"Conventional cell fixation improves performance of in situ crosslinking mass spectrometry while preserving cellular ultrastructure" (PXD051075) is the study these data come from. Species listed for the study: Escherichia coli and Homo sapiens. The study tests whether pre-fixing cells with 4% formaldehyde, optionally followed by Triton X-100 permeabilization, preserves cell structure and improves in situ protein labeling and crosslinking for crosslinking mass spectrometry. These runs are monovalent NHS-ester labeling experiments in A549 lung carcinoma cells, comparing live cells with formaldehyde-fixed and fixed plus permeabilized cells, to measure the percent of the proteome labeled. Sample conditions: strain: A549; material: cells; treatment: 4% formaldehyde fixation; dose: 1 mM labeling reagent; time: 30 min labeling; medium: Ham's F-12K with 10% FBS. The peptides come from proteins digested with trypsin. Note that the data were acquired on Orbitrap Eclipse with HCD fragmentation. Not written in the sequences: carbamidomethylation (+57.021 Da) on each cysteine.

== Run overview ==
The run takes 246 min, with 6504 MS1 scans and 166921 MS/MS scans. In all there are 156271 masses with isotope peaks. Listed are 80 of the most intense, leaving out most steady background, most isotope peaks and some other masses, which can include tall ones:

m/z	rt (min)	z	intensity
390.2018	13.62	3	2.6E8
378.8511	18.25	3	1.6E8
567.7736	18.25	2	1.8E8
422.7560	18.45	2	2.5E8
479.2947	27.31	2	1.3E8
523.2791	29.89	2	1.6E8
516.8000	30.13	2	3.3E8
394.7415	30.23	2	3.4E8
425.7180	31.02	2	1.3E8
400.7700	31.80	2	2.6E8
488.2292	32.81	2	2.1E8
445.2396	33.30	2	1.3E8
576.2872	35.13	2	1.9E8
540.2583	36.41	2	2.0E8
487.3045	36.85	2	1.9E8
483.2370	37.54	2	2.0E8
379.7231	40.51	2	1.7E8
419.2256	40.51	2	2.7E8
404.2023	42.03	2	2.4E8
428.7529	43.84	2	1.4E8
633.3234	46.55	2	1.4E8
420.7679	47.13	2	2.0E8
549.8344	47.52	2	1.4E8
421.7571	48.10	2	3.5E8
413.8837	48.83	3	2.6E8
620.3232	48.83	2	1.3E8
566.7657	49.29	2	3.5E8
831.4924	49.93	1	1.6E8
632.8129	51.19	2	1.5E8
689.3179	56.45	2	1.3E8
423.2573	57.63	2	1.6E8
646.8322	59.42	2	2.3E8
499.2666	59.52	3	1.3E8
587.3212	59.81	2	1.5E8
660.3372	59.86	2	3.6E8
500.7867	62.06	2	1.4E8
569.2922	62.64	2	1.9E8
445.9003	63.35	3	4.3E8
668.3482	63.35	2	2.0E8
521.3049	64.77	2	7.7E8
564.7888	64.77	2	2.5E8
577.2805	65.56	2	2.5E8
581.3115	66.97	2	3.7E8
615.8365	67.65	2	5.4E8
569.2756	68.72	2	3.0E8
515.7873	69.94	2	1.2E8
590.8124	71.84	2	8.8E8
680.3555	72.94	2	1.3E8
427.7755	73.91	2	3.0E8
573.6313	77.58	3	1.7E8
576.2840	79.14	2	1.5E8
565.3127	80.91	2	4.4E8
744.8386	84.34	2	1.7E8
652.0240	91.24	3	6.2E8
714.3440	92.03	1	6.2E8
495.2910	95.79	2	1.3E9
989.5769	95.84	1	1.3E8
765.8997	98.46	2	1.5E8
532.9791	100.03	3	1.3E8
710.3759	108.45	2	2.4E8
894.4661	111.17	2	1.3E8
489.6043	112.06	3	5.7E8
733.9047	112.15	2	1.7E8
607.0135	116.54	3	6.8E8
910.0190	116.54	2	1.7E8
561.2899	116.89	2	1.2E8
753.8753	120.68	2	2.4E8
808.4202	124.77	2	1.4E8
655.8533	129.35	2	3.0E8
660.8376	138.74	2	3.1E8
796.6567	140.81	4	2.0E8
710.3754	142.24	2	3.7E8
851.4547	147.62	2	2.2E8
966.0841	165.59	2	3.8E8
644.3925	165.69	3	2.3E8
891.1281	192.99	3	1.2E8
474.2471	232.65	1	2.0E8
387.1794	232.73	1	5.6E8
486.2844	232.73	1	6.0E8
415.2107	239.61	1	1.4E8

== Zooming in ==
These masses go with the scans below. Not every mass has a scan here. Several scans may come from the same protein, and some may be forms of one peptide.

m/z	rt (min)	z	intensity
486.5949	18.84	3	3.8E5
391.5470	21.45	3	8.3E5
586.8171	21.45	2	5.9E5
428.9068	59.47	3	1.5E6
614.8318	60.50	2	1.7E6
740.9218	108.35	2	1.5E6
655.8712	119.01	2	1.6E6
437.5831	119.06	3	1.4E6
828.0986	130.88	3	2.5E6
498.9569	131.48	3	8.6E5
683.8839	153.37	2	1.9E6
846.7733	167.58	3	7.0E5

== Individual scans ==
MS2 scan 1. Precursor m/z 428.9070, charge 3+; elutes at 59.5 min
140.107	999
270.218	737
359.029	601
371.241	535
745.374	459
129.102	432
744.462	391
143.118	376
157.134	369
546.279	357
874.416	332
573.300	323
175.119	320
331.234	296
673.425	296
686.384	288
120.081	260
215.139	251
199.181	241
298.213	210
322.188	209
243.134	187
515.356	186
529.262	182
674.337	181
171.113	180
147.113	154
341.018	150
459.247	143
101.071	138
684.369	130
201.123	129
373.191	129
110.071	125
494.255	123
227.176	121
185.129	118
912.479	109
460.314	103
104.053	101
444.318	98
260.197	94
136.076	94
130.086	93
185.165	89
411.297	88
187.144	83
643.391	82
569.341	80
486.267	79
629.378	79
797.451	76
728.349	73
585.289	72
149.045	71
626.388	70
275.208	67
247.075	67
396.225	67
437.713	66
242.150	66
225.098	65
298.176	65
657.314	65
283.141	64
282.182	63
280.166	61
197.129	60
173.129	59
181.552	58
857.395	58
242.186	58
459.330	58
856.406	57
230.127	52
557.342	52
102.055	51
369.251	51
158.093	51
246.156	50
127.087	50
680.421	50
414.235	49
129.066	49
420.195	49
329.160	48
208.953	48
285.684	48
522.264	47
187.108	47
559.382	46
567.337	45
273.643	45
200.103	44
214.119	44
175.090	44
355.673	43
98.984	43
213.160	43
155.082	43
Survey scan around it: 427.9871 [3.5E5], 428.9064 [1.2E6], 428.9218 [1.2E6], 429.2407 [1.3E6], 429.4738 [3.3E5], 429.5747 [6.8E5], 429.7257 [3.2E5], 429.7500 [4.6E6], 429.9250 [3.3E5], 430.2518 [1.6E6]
Match: K[+56.0262]LLEAQSHFR
Estimated confidence: 90%
From: Spectrin alpha chain, non-erythrocytic 1 (SPTAN1, Q13813)
Assignments: 101.071 -> imm. Q, 102.055 -> imm. E, 110.071 -> imm. H, 120.081 -> imm. F, 157.134 -> a1, 158.093 -> y1-NH3, 175.119 -> y1, 230.127 -> y3 2+, 270.218 -> a2, 273.643 -> y4 2+, 298.213 -> b2, 322.188 -> y2, 329.160 -> y5-NH3 2+, 373.191 -> y6 2+, 411.297 -> b3, 437.713 -> y7 2+, 459.247 -> y3, 494.255 -> y8 2+, 546.279 -> y4, 657.314 -> y5-NH3, 674.337 -> y5, 728.349 -> y6-NH3, 745.374 -> y6, 856.406 -> y7-H2O, 857.395 -> y7-NH3, 874.416 -> y7

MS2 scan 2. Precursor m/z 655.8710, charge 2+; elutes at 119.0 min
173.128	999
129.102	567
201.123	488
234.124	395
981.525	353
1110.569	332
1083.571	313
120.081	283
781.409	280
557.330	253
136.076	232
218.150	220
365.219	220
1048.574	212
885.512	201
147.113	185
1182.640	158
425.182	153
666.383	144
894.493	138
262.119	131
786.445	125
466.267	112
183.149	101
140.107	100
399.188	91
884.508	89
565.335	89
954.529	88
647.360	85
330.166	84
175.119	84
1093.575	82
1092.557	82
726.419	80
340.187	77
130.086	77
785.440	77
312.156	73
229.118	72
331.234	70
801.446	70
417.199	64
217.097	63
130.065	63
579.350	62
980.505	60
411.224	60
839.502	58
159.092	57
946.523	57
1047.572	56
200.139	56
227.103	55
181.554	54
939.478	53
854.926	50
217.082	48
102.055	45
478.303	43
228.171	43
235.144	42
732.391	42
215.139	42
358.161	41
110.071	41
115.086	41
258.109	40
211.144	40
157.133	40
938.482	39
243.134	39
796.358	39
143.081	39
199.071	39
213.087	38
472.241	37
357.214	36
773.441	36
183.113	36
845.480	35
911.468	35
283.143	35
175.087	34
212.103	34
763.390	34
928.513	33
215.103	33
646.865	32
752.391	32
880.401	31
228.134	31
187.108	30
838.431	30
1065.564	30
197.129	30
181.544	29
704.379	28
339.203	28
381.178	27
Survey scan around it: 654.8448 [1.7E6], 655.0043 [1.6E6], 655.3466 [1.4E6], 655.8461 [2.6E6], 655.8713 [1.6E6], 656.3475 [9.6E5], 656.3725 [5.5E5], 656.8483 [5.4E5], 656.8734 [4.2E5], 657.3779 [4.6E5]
Match: KVEDLFLTFAK
Estimated confidence: 99%
From: Spectrin alpha chain, non-erythrocytic 1 (SPTAN1, Q13813)
Assignments: 102.055 -> imm. E, 120.081 -> imm. F, 129.102 -> y1-H2O, 130.086 -> y1-NH3, 147.113 -> y1, 200.139 -> y2-H2O, 201.123 -> y2-NH3, 211.144 -> b2-NH3, 218.150 -> y2, 228.171 -> b2, 339.203 -> b3-H2O, 340.187 -> b3-NH3, 357.214 -> b3, 358.161 -> int(EDL), 365.219 -> y3, 466.267 -> y4, 472.241 -> b4, 579.350 -> y5, 646.865 -> prec-H2O 2+, 647.360 -> prec-NH3 2+, 726.419 -> y6, 732.391 -> b6, 839.502 -> y7, 845.480 -> b7, 928.513 -> b8-H2O, 946.523 -> b8, 954.529 -> y8, 1065.564 -> y9-H2O, 1083.571 -> y9, 1182.640 -> y10
Probable second peptide in the scan: SLESLDTSLFAK [z=2] - 330.166 -> b3, 417.199 -> b4, 478.303 -> y4, 565.335 -> y5, 666.383 -> y6, 781.409 -> y7, 894.493 -> y8, 981.525 -> y9, 1110.569 -> y10

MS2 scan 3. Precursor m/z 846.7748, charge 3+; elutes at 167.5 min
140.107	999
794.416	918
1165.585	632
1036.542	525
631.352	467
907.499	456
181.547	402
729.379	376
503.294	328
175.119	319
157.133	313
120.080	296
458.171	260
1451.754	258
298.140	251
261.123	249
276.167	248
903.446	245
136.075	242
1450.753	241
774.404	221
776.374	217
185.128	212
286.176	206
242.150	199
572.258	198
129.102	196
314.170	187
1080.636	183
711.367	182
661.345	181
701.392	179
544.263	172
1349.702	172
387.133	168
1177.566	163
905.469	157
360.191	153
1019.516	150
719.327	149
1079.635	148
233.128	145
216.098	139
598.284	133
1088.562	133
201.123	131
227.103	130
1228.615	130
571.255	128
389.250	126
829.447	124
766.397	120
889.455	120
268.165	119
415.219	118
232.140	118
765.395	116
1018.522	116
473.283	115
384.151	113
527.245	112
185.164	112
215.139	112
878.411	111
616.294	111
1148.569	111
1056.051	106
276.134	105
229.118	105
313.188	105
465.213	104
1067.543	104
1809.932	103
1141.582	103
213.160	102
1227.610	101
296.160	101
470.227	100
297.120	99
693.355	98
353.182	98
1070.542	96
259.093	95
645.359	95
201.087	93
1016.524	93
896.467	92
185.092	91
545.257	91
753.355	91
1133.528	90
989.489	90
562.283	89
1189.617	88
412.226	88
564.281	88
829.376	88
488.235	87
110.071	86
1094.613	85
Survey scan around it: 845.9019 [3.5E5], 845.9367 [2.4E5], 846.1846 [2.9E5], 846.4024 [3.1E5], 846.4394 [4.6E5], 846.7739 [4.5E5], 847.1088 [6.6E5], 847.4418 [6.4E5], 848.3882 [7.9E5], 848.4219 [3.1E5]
Match: ALSSEGK[+56.0262]PYVTK[+56.0262]EELYQNLTR
Estimated confidence: 90%
From: Spectrin alpha chain, non-erythrocytic 1 (SPTAN1, Q13813)
Assignments: 136.075 -> imm. Y, 157.133 -> a2, 175.119 -> y1, 185.128 -> b2, 201.123 -> int(LS), 215.139 -> int(LT), 233.128 -> int(PY-CO), 242.150 -> int(GK[+56.0262]), 259.093 -> int(EE), 261.123 -> int(PY), 268.165 -> int(TK[+56.0262]-H2O), 276.167 -> y2, 286.176 -> int(TK[+56.0262]), 296.160 -> int(K[+56.0262]E-H2O), 314.170 -> int(K[+56.0262]E), 360.191 -> int(PYV), 389.250 -> y3, 415.219 -> int(TK[+56.0262]E), 470.227 -> b5-H2O, 488.235 -> b5, 503.294 -> y4, 527.245 -> b6-H2O, 544.263 -> int(TK[+56.0262]EE), 545.257 -> b6, 631.352 -> y5, 645.359 -> int(PYVTK[+56.0262]), 711.367 -> b7-H2O, 729.379 -> b7, 774.404 -> int(PYVTK[+56.0262]E), 794.416 -> y6, 896.467 -> y14-H2O 2+, 905.469 -> y14 2+, 907.499 -> y7, 989.489 -> b9, 1018.522 -> b17 2+, 1019.516 -> y8-NH3, 1036.542 -> y8, 1070.542 -> b10-H2O, 1088.562 -> b10, 1165.585 -> y9, 1189.617 -> b11, 1349.702 -> y10, 1450.753 -> y11, 1451.754 -> y11 iso1, 1809.932 -> y14

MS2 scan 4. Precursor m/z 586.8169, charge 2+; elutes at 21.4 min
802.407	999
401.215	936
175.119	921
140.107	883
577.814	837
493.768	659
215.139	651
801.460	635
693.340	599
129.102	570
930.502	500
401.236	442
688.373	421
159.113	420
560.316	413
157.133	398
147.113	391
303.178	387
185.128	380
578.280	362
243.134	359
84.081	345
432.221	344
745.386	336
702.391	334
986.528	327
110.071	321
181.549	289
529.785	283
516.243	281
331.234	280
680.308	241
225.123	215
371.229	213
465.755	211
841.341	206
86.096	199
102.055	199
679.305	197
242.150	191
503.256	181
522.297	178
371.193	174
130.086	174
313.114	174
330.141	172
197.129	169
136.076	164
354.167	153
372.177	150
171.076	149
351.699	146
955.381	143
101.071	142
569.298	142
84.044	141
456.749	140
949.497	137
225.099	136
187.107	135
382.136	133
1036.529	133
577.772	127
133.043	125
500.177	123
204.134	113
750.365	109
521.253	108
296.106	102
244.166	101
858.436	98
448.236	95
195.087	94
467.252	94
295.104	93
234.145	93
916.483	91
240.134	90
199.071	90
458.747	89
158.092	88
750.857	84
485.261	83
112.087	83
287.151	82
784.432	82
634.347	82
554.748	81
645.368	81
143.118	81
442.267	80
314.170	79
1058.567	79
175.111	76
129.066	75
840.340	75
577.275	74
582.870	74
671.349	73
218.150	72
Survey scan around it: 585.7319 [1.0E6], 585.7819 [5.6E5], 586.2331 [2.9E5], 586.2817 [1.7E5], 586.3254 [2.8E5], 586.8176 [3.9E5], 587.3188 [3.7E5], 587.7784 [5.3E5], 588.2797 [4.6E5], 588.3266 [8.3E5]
Match: ELELQKEQR
Estimated confidence: 99%
From: Spectrin alpha chain, non-erythrocytic 1 (SPTAN1, Q13813)
Assignments: 84.044 -> imm. E-H2O, 84.081 -> imm. K-NH3, 86.096 -> imm. L/I, 101.071 -> imm. Q, 102.055 -> a1, 112.087 -> imm. R-NH3, 158.092 -> y1-NH3, 175.119 -> y1, 215.139 -> a2, 225.123 -> b2-H2O, 243.134 -> b2, 303.178 -> y2, 354.167 -> b3-H2O, 371.193 -> int(ELQ), 372.177 -> b3, 401.236 -> y6 2+, 432.221 -> y3, 456.749 -> y7-H2O 2+, 465.755 -> y7 2+, 467.252 -> b4-H2O, 485.261 -> b4, 522.297 -> y8 2+, 560.316 -> y4, 577.814 -> prec-H2O 2+, 671.349 -> y5-NH3, 688.373 -> y5, 784.432 -> y6-NH3, 801.460 -> y6, 930.502 -> y7

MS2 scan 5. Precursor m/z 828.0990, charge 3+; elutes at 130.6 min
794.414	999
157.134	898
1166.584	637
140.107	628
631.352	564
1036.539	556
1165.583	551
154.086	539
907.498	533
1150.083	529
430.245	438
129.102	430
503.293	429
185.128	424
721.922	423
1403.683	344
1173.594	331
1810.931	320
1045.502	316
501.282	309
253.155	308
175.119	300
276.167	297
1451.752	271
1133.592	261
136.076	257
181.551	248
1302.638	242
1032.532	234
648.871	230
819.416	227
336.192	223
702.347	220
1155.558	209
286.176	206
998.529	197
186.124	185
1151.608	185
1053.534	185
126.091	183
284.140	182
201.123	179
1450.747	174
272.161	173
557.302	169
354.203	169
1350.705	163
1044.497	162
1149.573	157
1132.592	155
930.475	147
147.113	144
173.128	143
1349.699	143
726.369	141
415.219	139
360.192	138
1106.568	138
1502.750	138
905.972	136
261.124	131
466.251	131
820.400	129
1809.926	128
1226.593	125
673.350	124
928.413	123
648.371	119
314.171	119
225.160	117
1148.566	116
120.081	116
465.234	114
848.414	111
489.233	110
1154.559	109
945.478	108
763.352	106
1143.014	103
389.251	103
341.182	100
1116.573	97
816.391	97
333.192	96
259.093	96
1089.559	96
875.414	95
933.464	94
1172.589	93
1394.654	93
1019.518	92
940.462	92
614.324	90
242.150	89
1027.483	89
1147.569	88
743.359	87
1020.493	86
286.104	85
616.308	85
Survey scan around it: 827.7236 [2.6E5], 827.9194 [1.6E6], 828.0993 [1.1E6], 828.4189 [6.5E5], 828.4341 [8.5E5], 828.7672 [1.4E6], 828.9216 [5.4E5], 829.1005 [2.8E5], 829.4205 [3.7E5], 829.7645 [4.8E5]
Against scan 3, this peptide measures about 56.03 Da lighter. The peaks in common include scan 3's y5, y6, y7, y8, y9, y10, y11 and y14. Shifted by that mass: scan 3's b7 to 673.350, b9 to 933.464, b10 to 1032.532, b11 to 1133.592.
Match: ALSSEGKPYVTK[+56.0262]EELYQNLTR
Estimated confidence: 90%
From: Spectrin alpha chain, non-erythrocytic 1 (SPTAN1, Q13813)
Assignments: 136.076 -> imm. Y, 157.134 -> a2, 175.119 -> y1, 185.128 -> b2, 186.124 -> y3-H2O 2+, 272.161 -> b3, 276.167 -> y2, 341.182 -> b4-H2O, 360.192 -> int(PYV), 389.251 -> y3, 415.219 -> int(TK[+56.0262]E), 503.293 -> y4, 614.324 -> y5-NH3, 631.352 -> y5, 673.350 -> b7, 794.414 -> y6, 907.498 -> y7, 933.464 -> b9, 1019.518 -> y8-NH3, 1032.532 -> b10, 1036.539 -> y8, 1053.534 -> y17-H2O 2+, 1133.592 -> b11, 1147.569 -> y9-H2O, 1148.566 -> y9-NH3, 1149.573 -> y19 2+, 1165.583 -> y9, 1166.584 -> y9 iso1, 1349.699 -> y10, 1350.705 -> y10 iso1, 1450.747 -> y11, 1451.752 -> y11 iso1, 1809.926 -> y14

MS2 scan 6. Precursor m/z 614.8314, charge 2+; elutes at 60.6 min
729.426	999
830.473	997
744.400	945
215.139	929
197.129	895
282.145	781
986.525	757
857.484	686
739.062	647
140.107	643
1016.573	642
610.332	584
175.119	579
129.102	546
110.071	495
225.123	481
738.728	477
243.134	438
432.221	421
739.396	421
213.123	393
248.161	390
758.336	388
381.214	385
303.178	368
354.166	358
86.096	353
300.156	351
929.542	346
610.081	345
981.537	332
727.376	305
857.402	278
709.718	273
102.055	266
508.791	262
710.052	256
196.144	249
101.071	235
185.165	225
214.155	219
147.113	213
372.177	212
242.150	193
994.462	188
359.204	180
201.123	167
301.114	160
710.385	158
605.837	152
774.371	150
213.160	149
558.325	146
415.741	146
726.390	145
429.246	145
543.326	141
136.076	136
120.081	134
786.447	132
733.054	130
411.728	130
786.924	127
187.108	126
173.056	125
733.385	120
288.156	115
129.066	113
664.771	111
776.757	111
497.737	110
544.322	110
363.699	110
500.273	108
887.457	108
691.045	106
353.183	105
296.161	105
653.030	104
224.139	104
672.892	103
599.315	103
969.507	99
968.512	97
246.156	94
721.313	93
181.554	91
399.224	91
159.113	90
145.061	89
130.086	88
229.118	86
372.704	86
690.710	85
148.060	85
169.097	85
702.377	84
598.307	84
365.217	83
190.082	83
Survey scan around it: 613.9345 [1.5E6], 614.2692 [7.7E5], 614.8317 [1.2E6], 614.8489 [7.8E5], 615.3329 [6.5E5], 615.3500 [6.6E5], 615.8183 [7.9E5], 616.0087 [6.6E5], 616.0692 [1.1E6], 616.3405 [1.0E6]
Compared with scan 4, this peptide measures about 56.03 Da heavier. The peaks in common include scan 4's b2, b3, y1, y2 and y3. Moved by the same mass, divided by the ion's charge: scan 4's y5 to 744.400, y6 to 857.484, y6 2+ to 429.246, y7 to 986.525.
Match: ELELQK[+56.0262]EQR
Estimated confidence: 90%
From: Spectrin alpha chain, non-erythrocytic 1 (SPTAN1, Q13813)
Assignments: 86.096 -> imm. L/I, 101.071 -> imm. Q, 102.055 -> a1, 175.119 -> y1, 215.139 -> a2, 225.123 -> b2-H2O, 243.134 -> b2, 303.178 -> y2, 354.166 -> b3-H2O, 363.699 -> y5-H2O 2+, 372.177 -> b3, 372.704 -> y5 2+, 399.224 -> b6 2+, 429.246 -> y6 2+, 432.221 -> y3, 599.315 -> y4-NH3, 726.390 -> y5-H2O, 727.376 -> y5-NH3, 744.400 -> y5, 857.484 -> y6, 968.512 -> y7-H2O, 969.507 -> y7-NH3, 986.525 -> y7

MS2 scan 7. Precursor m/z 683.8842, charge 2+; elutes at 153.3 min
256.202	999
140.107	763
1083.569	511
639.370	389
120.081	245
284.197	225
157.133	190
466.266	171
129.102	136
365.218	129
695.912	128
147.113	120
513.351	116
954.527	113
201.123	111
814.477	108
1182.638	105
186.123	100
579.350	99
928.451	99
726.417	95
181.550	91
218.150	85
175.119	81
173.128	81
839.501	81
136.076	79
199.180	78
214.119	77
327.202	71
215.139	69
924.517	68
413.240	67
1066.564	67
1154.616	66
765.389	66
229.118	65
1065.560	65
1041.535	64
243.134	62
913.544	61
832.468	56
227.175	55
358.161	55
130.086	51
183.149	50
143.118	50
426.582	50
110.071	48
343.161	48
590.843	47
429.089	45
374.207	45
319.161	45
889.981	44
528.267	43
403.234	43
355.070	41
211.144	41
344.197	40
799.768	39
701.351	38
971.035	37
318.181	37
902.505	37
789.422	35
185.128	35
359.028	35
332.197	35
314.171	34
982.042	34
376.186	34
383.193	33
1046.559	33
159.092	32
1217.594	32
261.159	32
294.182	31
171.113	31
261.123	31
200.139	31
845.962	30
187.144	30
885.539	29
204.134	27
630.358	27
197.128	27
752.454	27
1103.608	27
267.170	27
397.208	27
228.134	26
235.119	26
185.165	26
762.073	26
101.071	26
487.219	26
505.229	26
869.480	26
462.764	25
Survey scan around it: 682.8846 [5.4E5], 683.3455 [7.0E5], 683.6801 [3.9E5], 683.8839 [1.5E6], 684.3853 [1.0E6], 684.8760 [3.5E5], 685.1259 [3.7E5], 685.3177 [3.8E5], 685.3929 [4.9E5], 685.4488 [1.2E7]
Compared with scan 2, this peptide measures about 56.03 Da heavier. The peaks in common include that scan's y3, y4, y5, y6, y7, y8, y9 and y10. Shifted by that mass: that scan's b2 to 284.197, b3 to 413.240, b4 to 528.267.
Match: K[+56.0262]VEDLFLTFAK
Estimated confidence: 90%
From: Spectrin alpha chain, non-erythrocytic 1 (SPTAN1, Q13813)
Assignments: 120.081 -> imm. F, 129.102 -> y1-H2O, 130.086 -> y1-NH3, 147.113 -> y1, 157.133 -> a1, 187.144 -> int(LT-CO), 197.128 -> int(LT-H2O), 200.139 -> y2-H2O, 201.123 -> y2-NH3, 215.139 -> int(LT), 218.150 -> y2, 229.118 -> int(VE), 256.202 -> a2, 261.159 -> int(LF), 267.170 -> b2-NH3, 284.197 -> b2, 358.161 -> int(EDL), 365.218 -> y3, 376.186 -> int(DLF), 413.240 -> b3, 466.266 -> y4, 505.229 -> int(EDLF), 528.267 -> b4, 579.350 -> y5, 726.417 -> y6, 839.501 -> y7, 954.527 -> y8, 1065.560 -> y9-H2O, 1066.564 -> y9-H2O iso1, 1083.569 -> y9, 1182.638 -> y10

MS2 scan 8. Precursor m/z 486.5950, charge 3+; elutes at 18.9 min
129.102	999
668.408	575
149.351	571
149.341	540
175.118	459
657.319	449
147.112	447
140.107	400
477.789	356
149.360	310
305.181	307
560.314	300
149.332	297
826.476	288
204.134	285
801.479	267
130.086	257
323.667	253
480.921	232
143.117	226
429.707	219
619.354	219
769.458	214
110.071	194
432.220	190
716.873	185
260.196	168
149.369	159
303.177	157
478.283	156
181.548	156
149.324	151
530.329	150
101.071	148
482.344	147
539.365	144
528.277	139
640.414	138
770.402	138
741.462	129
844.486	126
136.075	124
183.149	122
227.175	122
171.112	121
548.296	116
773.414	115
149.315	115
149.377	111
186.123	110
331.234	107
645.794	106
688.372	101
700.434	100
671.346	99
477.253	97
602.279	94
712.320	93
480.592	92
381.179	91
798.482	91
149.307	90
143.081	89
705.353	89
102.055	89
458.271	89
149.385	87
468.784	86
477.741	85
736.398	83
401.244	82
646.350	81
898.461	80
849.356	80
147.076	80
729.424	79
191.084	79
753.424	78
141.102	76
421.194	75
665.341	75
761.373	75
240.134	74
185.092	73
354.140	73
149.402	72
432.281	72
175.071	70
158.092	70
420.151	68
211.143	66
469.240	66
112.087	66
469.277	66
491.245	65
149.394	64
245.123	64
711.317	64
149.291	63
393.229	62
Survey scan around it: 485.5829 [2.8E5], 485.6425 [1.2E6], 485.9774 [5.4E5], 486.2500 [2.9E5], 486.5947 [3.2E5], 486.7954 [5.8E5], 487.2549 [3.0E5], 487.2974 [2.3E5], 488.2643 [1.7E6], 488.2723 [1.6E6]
Against scan 4, the neutral mass is about 285.14 Da heavier. Shared peaks include that scan's y1, y2, y3, y4 and y5. Shifted by that mass: that scan's b2 to 528.277 (b4 here), b3 to 657.319 (b5 here), b4 to 770.402 (b6 here).
Match: ERELELQKEQR
Estimated confidence: 99%
From: Spectrin alpha chain, non-erythrocytic 1 (SPTAN1, Q13813)
Assignments: 101.071 -> imm. Q, 102.055 -> a1, 112.087 -> imm. R-NH3, 158.092 -> y1-NH3, 175.118 -> y1, 303.177 -> y2, 432.220 -> y3, 480.592 -> prec-H2O 3+, 480.921 -> prec-NH3 3+, 528.277 -> b4, 560.314 -> y4, 657.319 -> b5, 671.346 -> y5-NH3, 688.372 -> y5, 770.402 -> b6, 898.461 -> b7
Probable second peptide in the scan: RVLLGETGK [z=2] - 147.112 -> y1, 204.134 -> y2, 305.181 -> y3, 482.344 -> b4, 491.245 -> y5, 539.365 -> b5, 668.408 -> b6, 769.458 -> b7, 826.476 -> b8

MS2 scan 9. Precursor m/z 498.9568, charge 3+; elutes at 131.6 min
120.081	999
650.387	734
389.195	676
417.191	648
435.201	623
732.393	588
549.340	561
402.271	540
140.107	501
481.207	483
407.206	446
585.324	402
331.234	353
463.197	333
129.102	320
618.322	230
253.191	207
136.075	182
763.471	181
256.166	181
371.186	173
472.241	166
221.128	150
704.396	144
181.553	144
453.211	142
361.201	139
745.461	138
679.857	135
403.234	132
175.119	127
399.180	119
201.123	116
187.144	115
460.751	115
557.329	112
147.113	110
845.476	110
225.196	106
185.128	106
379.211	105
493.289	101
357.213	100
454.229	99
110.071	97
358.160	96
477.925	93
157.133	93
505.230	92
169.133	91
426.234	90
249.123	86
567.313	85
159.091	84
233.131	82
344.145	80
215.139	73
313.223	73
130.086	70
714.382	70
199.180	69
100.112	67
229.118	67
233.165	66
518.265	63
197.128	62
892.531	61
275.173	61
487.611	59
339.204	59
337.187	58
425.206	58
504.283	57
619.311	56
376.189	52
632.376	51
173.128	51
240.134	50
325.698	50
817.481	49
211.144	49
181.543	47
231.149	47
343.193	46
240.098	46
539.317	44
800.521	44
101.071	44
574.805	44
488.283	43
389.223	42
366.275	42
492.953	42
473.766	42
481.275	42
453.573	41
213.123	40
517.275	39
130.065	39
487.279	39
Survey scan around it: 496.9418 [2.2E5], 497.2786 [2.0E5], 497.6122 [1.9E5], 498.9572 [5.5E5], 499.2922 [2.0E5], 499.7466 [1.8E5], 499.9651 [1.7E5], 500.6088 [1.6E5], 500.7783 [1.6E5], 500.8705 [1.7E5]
Against scan 2, the neutral mass is about 184.12 Da heavier. Shared peaks include that scan's b3, b4, b6, b7 and y1. Moved by the same mass: that scan's y2 to 402.271 (y3 here), y3 to 549.340 (y4 here), y4 to 650.387 (y5 here), y5 to 763.471 (y6 here).
Match: KVEDLFLTFAK[+56.0262]K
Estimated confidence: 90%
From: Spectrin alpha chain, non-erythrocytic 1 (SPTAN1, Q13813)
Assignments: 120.081 -> imm. F, 129.102 -> y1-H2O, 130.086 -> y1-NH3, 147.113 -> y1, 211.144 -> b2-NH3, 275.173 -> y4 2+, 313.223 -> y2-H2O, 325.698 -> y5 2+, 331.234 -> y2, 339.204 -> b3-H2O, 344.145 -> int(VED), 357.213 -> b3, 358.160 -> int(EDL), 376.189 -> int(DLF), 402.271 -> y3, 403.234 -> int(FAK[+56.0262]), 454.229 -> b4-H2O, 472.241 -> b4, 473.766 -> b8 2+, 492.953 -> prec-H2O 3+, 504.283 -> int(TFAK[+56.0262]), 505.230 -> int(EDLF), 549.340 -> y4, 557.329 -> a5, 567.313 -> b5-H2O, 585.324 -> b5, 632.376 -> y5-H2O, 650.387 -> y5, 704.396 -> a6, 714.382 -> b6-H2O, 732.393 -> b6, 745.461 -> y6-H2O, 763.471 -> y6, 817.481 -> a7, 845.476 -> b7, 892.531 -> y7-H2O

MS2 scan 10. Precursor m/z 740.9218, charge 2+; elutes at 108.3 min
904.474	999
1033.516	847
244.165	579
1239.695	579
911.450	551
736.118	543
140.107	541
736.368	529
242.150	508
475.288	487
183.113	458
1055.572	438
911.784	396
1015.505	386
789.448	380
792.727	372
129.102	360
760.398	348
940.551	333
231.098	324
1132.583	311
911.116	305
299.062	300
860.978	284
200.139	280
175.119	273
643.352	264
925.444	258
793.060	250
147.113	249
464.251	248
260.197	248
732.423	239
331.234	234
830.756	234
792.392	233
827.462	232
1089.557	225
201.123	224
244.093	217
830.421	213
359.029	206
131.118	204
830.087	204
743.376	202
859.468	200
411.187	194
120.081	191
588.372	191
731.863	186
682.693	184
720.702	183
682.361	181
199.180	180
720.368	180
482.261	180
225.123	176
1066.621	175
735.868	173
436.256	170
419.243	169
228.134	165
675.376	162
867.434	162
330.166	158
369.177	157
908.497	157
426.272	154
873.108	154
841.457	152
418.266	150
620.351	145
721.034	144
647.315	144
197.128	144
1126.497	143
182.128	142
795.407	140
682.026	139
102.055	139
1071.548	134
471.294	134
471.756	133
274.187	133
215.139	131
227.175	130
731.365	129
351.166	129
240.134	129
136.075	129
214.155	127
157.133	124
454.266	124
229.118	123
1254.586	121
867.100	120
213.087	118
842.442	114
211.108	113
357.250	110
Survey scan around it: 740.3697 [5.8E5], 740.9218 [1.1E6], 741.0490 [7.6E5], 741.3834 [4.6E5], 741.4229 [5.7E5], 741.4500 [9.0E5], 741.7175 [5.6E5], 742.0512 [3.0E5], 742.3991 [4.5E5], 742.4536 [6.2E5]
Match: IQK[+56.0262]DINELNLPK
Estimated confidence: 90%
From: NEDD8-conjugating enzyme Ubc12 (UBE2M, P61081)
Assignments: 102.055 -> imm. E, 129.102 -> y1-H2O, 147.113 -> y1, 214.155 -> a2, 225.123 -> b2-NH3, 242.150 -> b2, 244.165 -> y2, 357.250 -> y3, 426.272 -> b3, 454.266 -> y4-NH3, 471.294 -> y4, 620.351 -> y10 2+, 675.376 -> y11-H2O 2+, 827.462 -> y7, 940.551 -> y8, 1055.572 -> y9, 1239.695 -> y10

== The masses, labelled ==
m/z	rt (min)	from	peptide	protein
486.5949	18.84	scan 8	ERELELQKEQR	SPTAN1
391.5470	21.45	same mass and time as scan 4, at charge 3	ELELQKEQR	SPTAN1
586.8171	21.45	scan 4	ELELQKEQR	SPTAN1
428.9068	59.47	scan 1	K[+56.0262]LLEAQSHFR	SPTAN1
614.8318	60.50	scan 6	ELELQK[+56.0262]EQR	SPTAN1
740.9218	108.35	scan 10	IQK[+56.0262]DINELNLPK	UBE2M
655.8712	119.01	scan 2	KVEDLFLTFAK	SPTAN1
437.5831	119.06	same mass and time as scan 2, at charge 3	KVEDLFLTFAK	SPTAN1
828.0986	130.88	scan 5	ALSSEGKPYVTK[+56.0262]EELYQNLTR	SPTAN1
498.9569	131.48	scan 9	KVEDLFLTFAK[+56.0262]K	SPTAN1
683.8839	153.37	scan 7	K[+56.0262]VEDLFLTFAK	SPTAN1
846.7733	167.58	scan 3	ALSSEGK[+56.0262]PYVTK[+56.0262]EELYQNLTR	SPTAN1

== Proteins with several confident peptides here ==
- Scans 1, 2, 3, 4, 5, 6, 7, 8 and 9: 6 peptides of Spectrin alpha chain, non-erythrocytic 1 (SPTAN1, Q13813). These scans cover residues 2078-2099, 2188-2198 and 2415-2435 of its 2472 residues.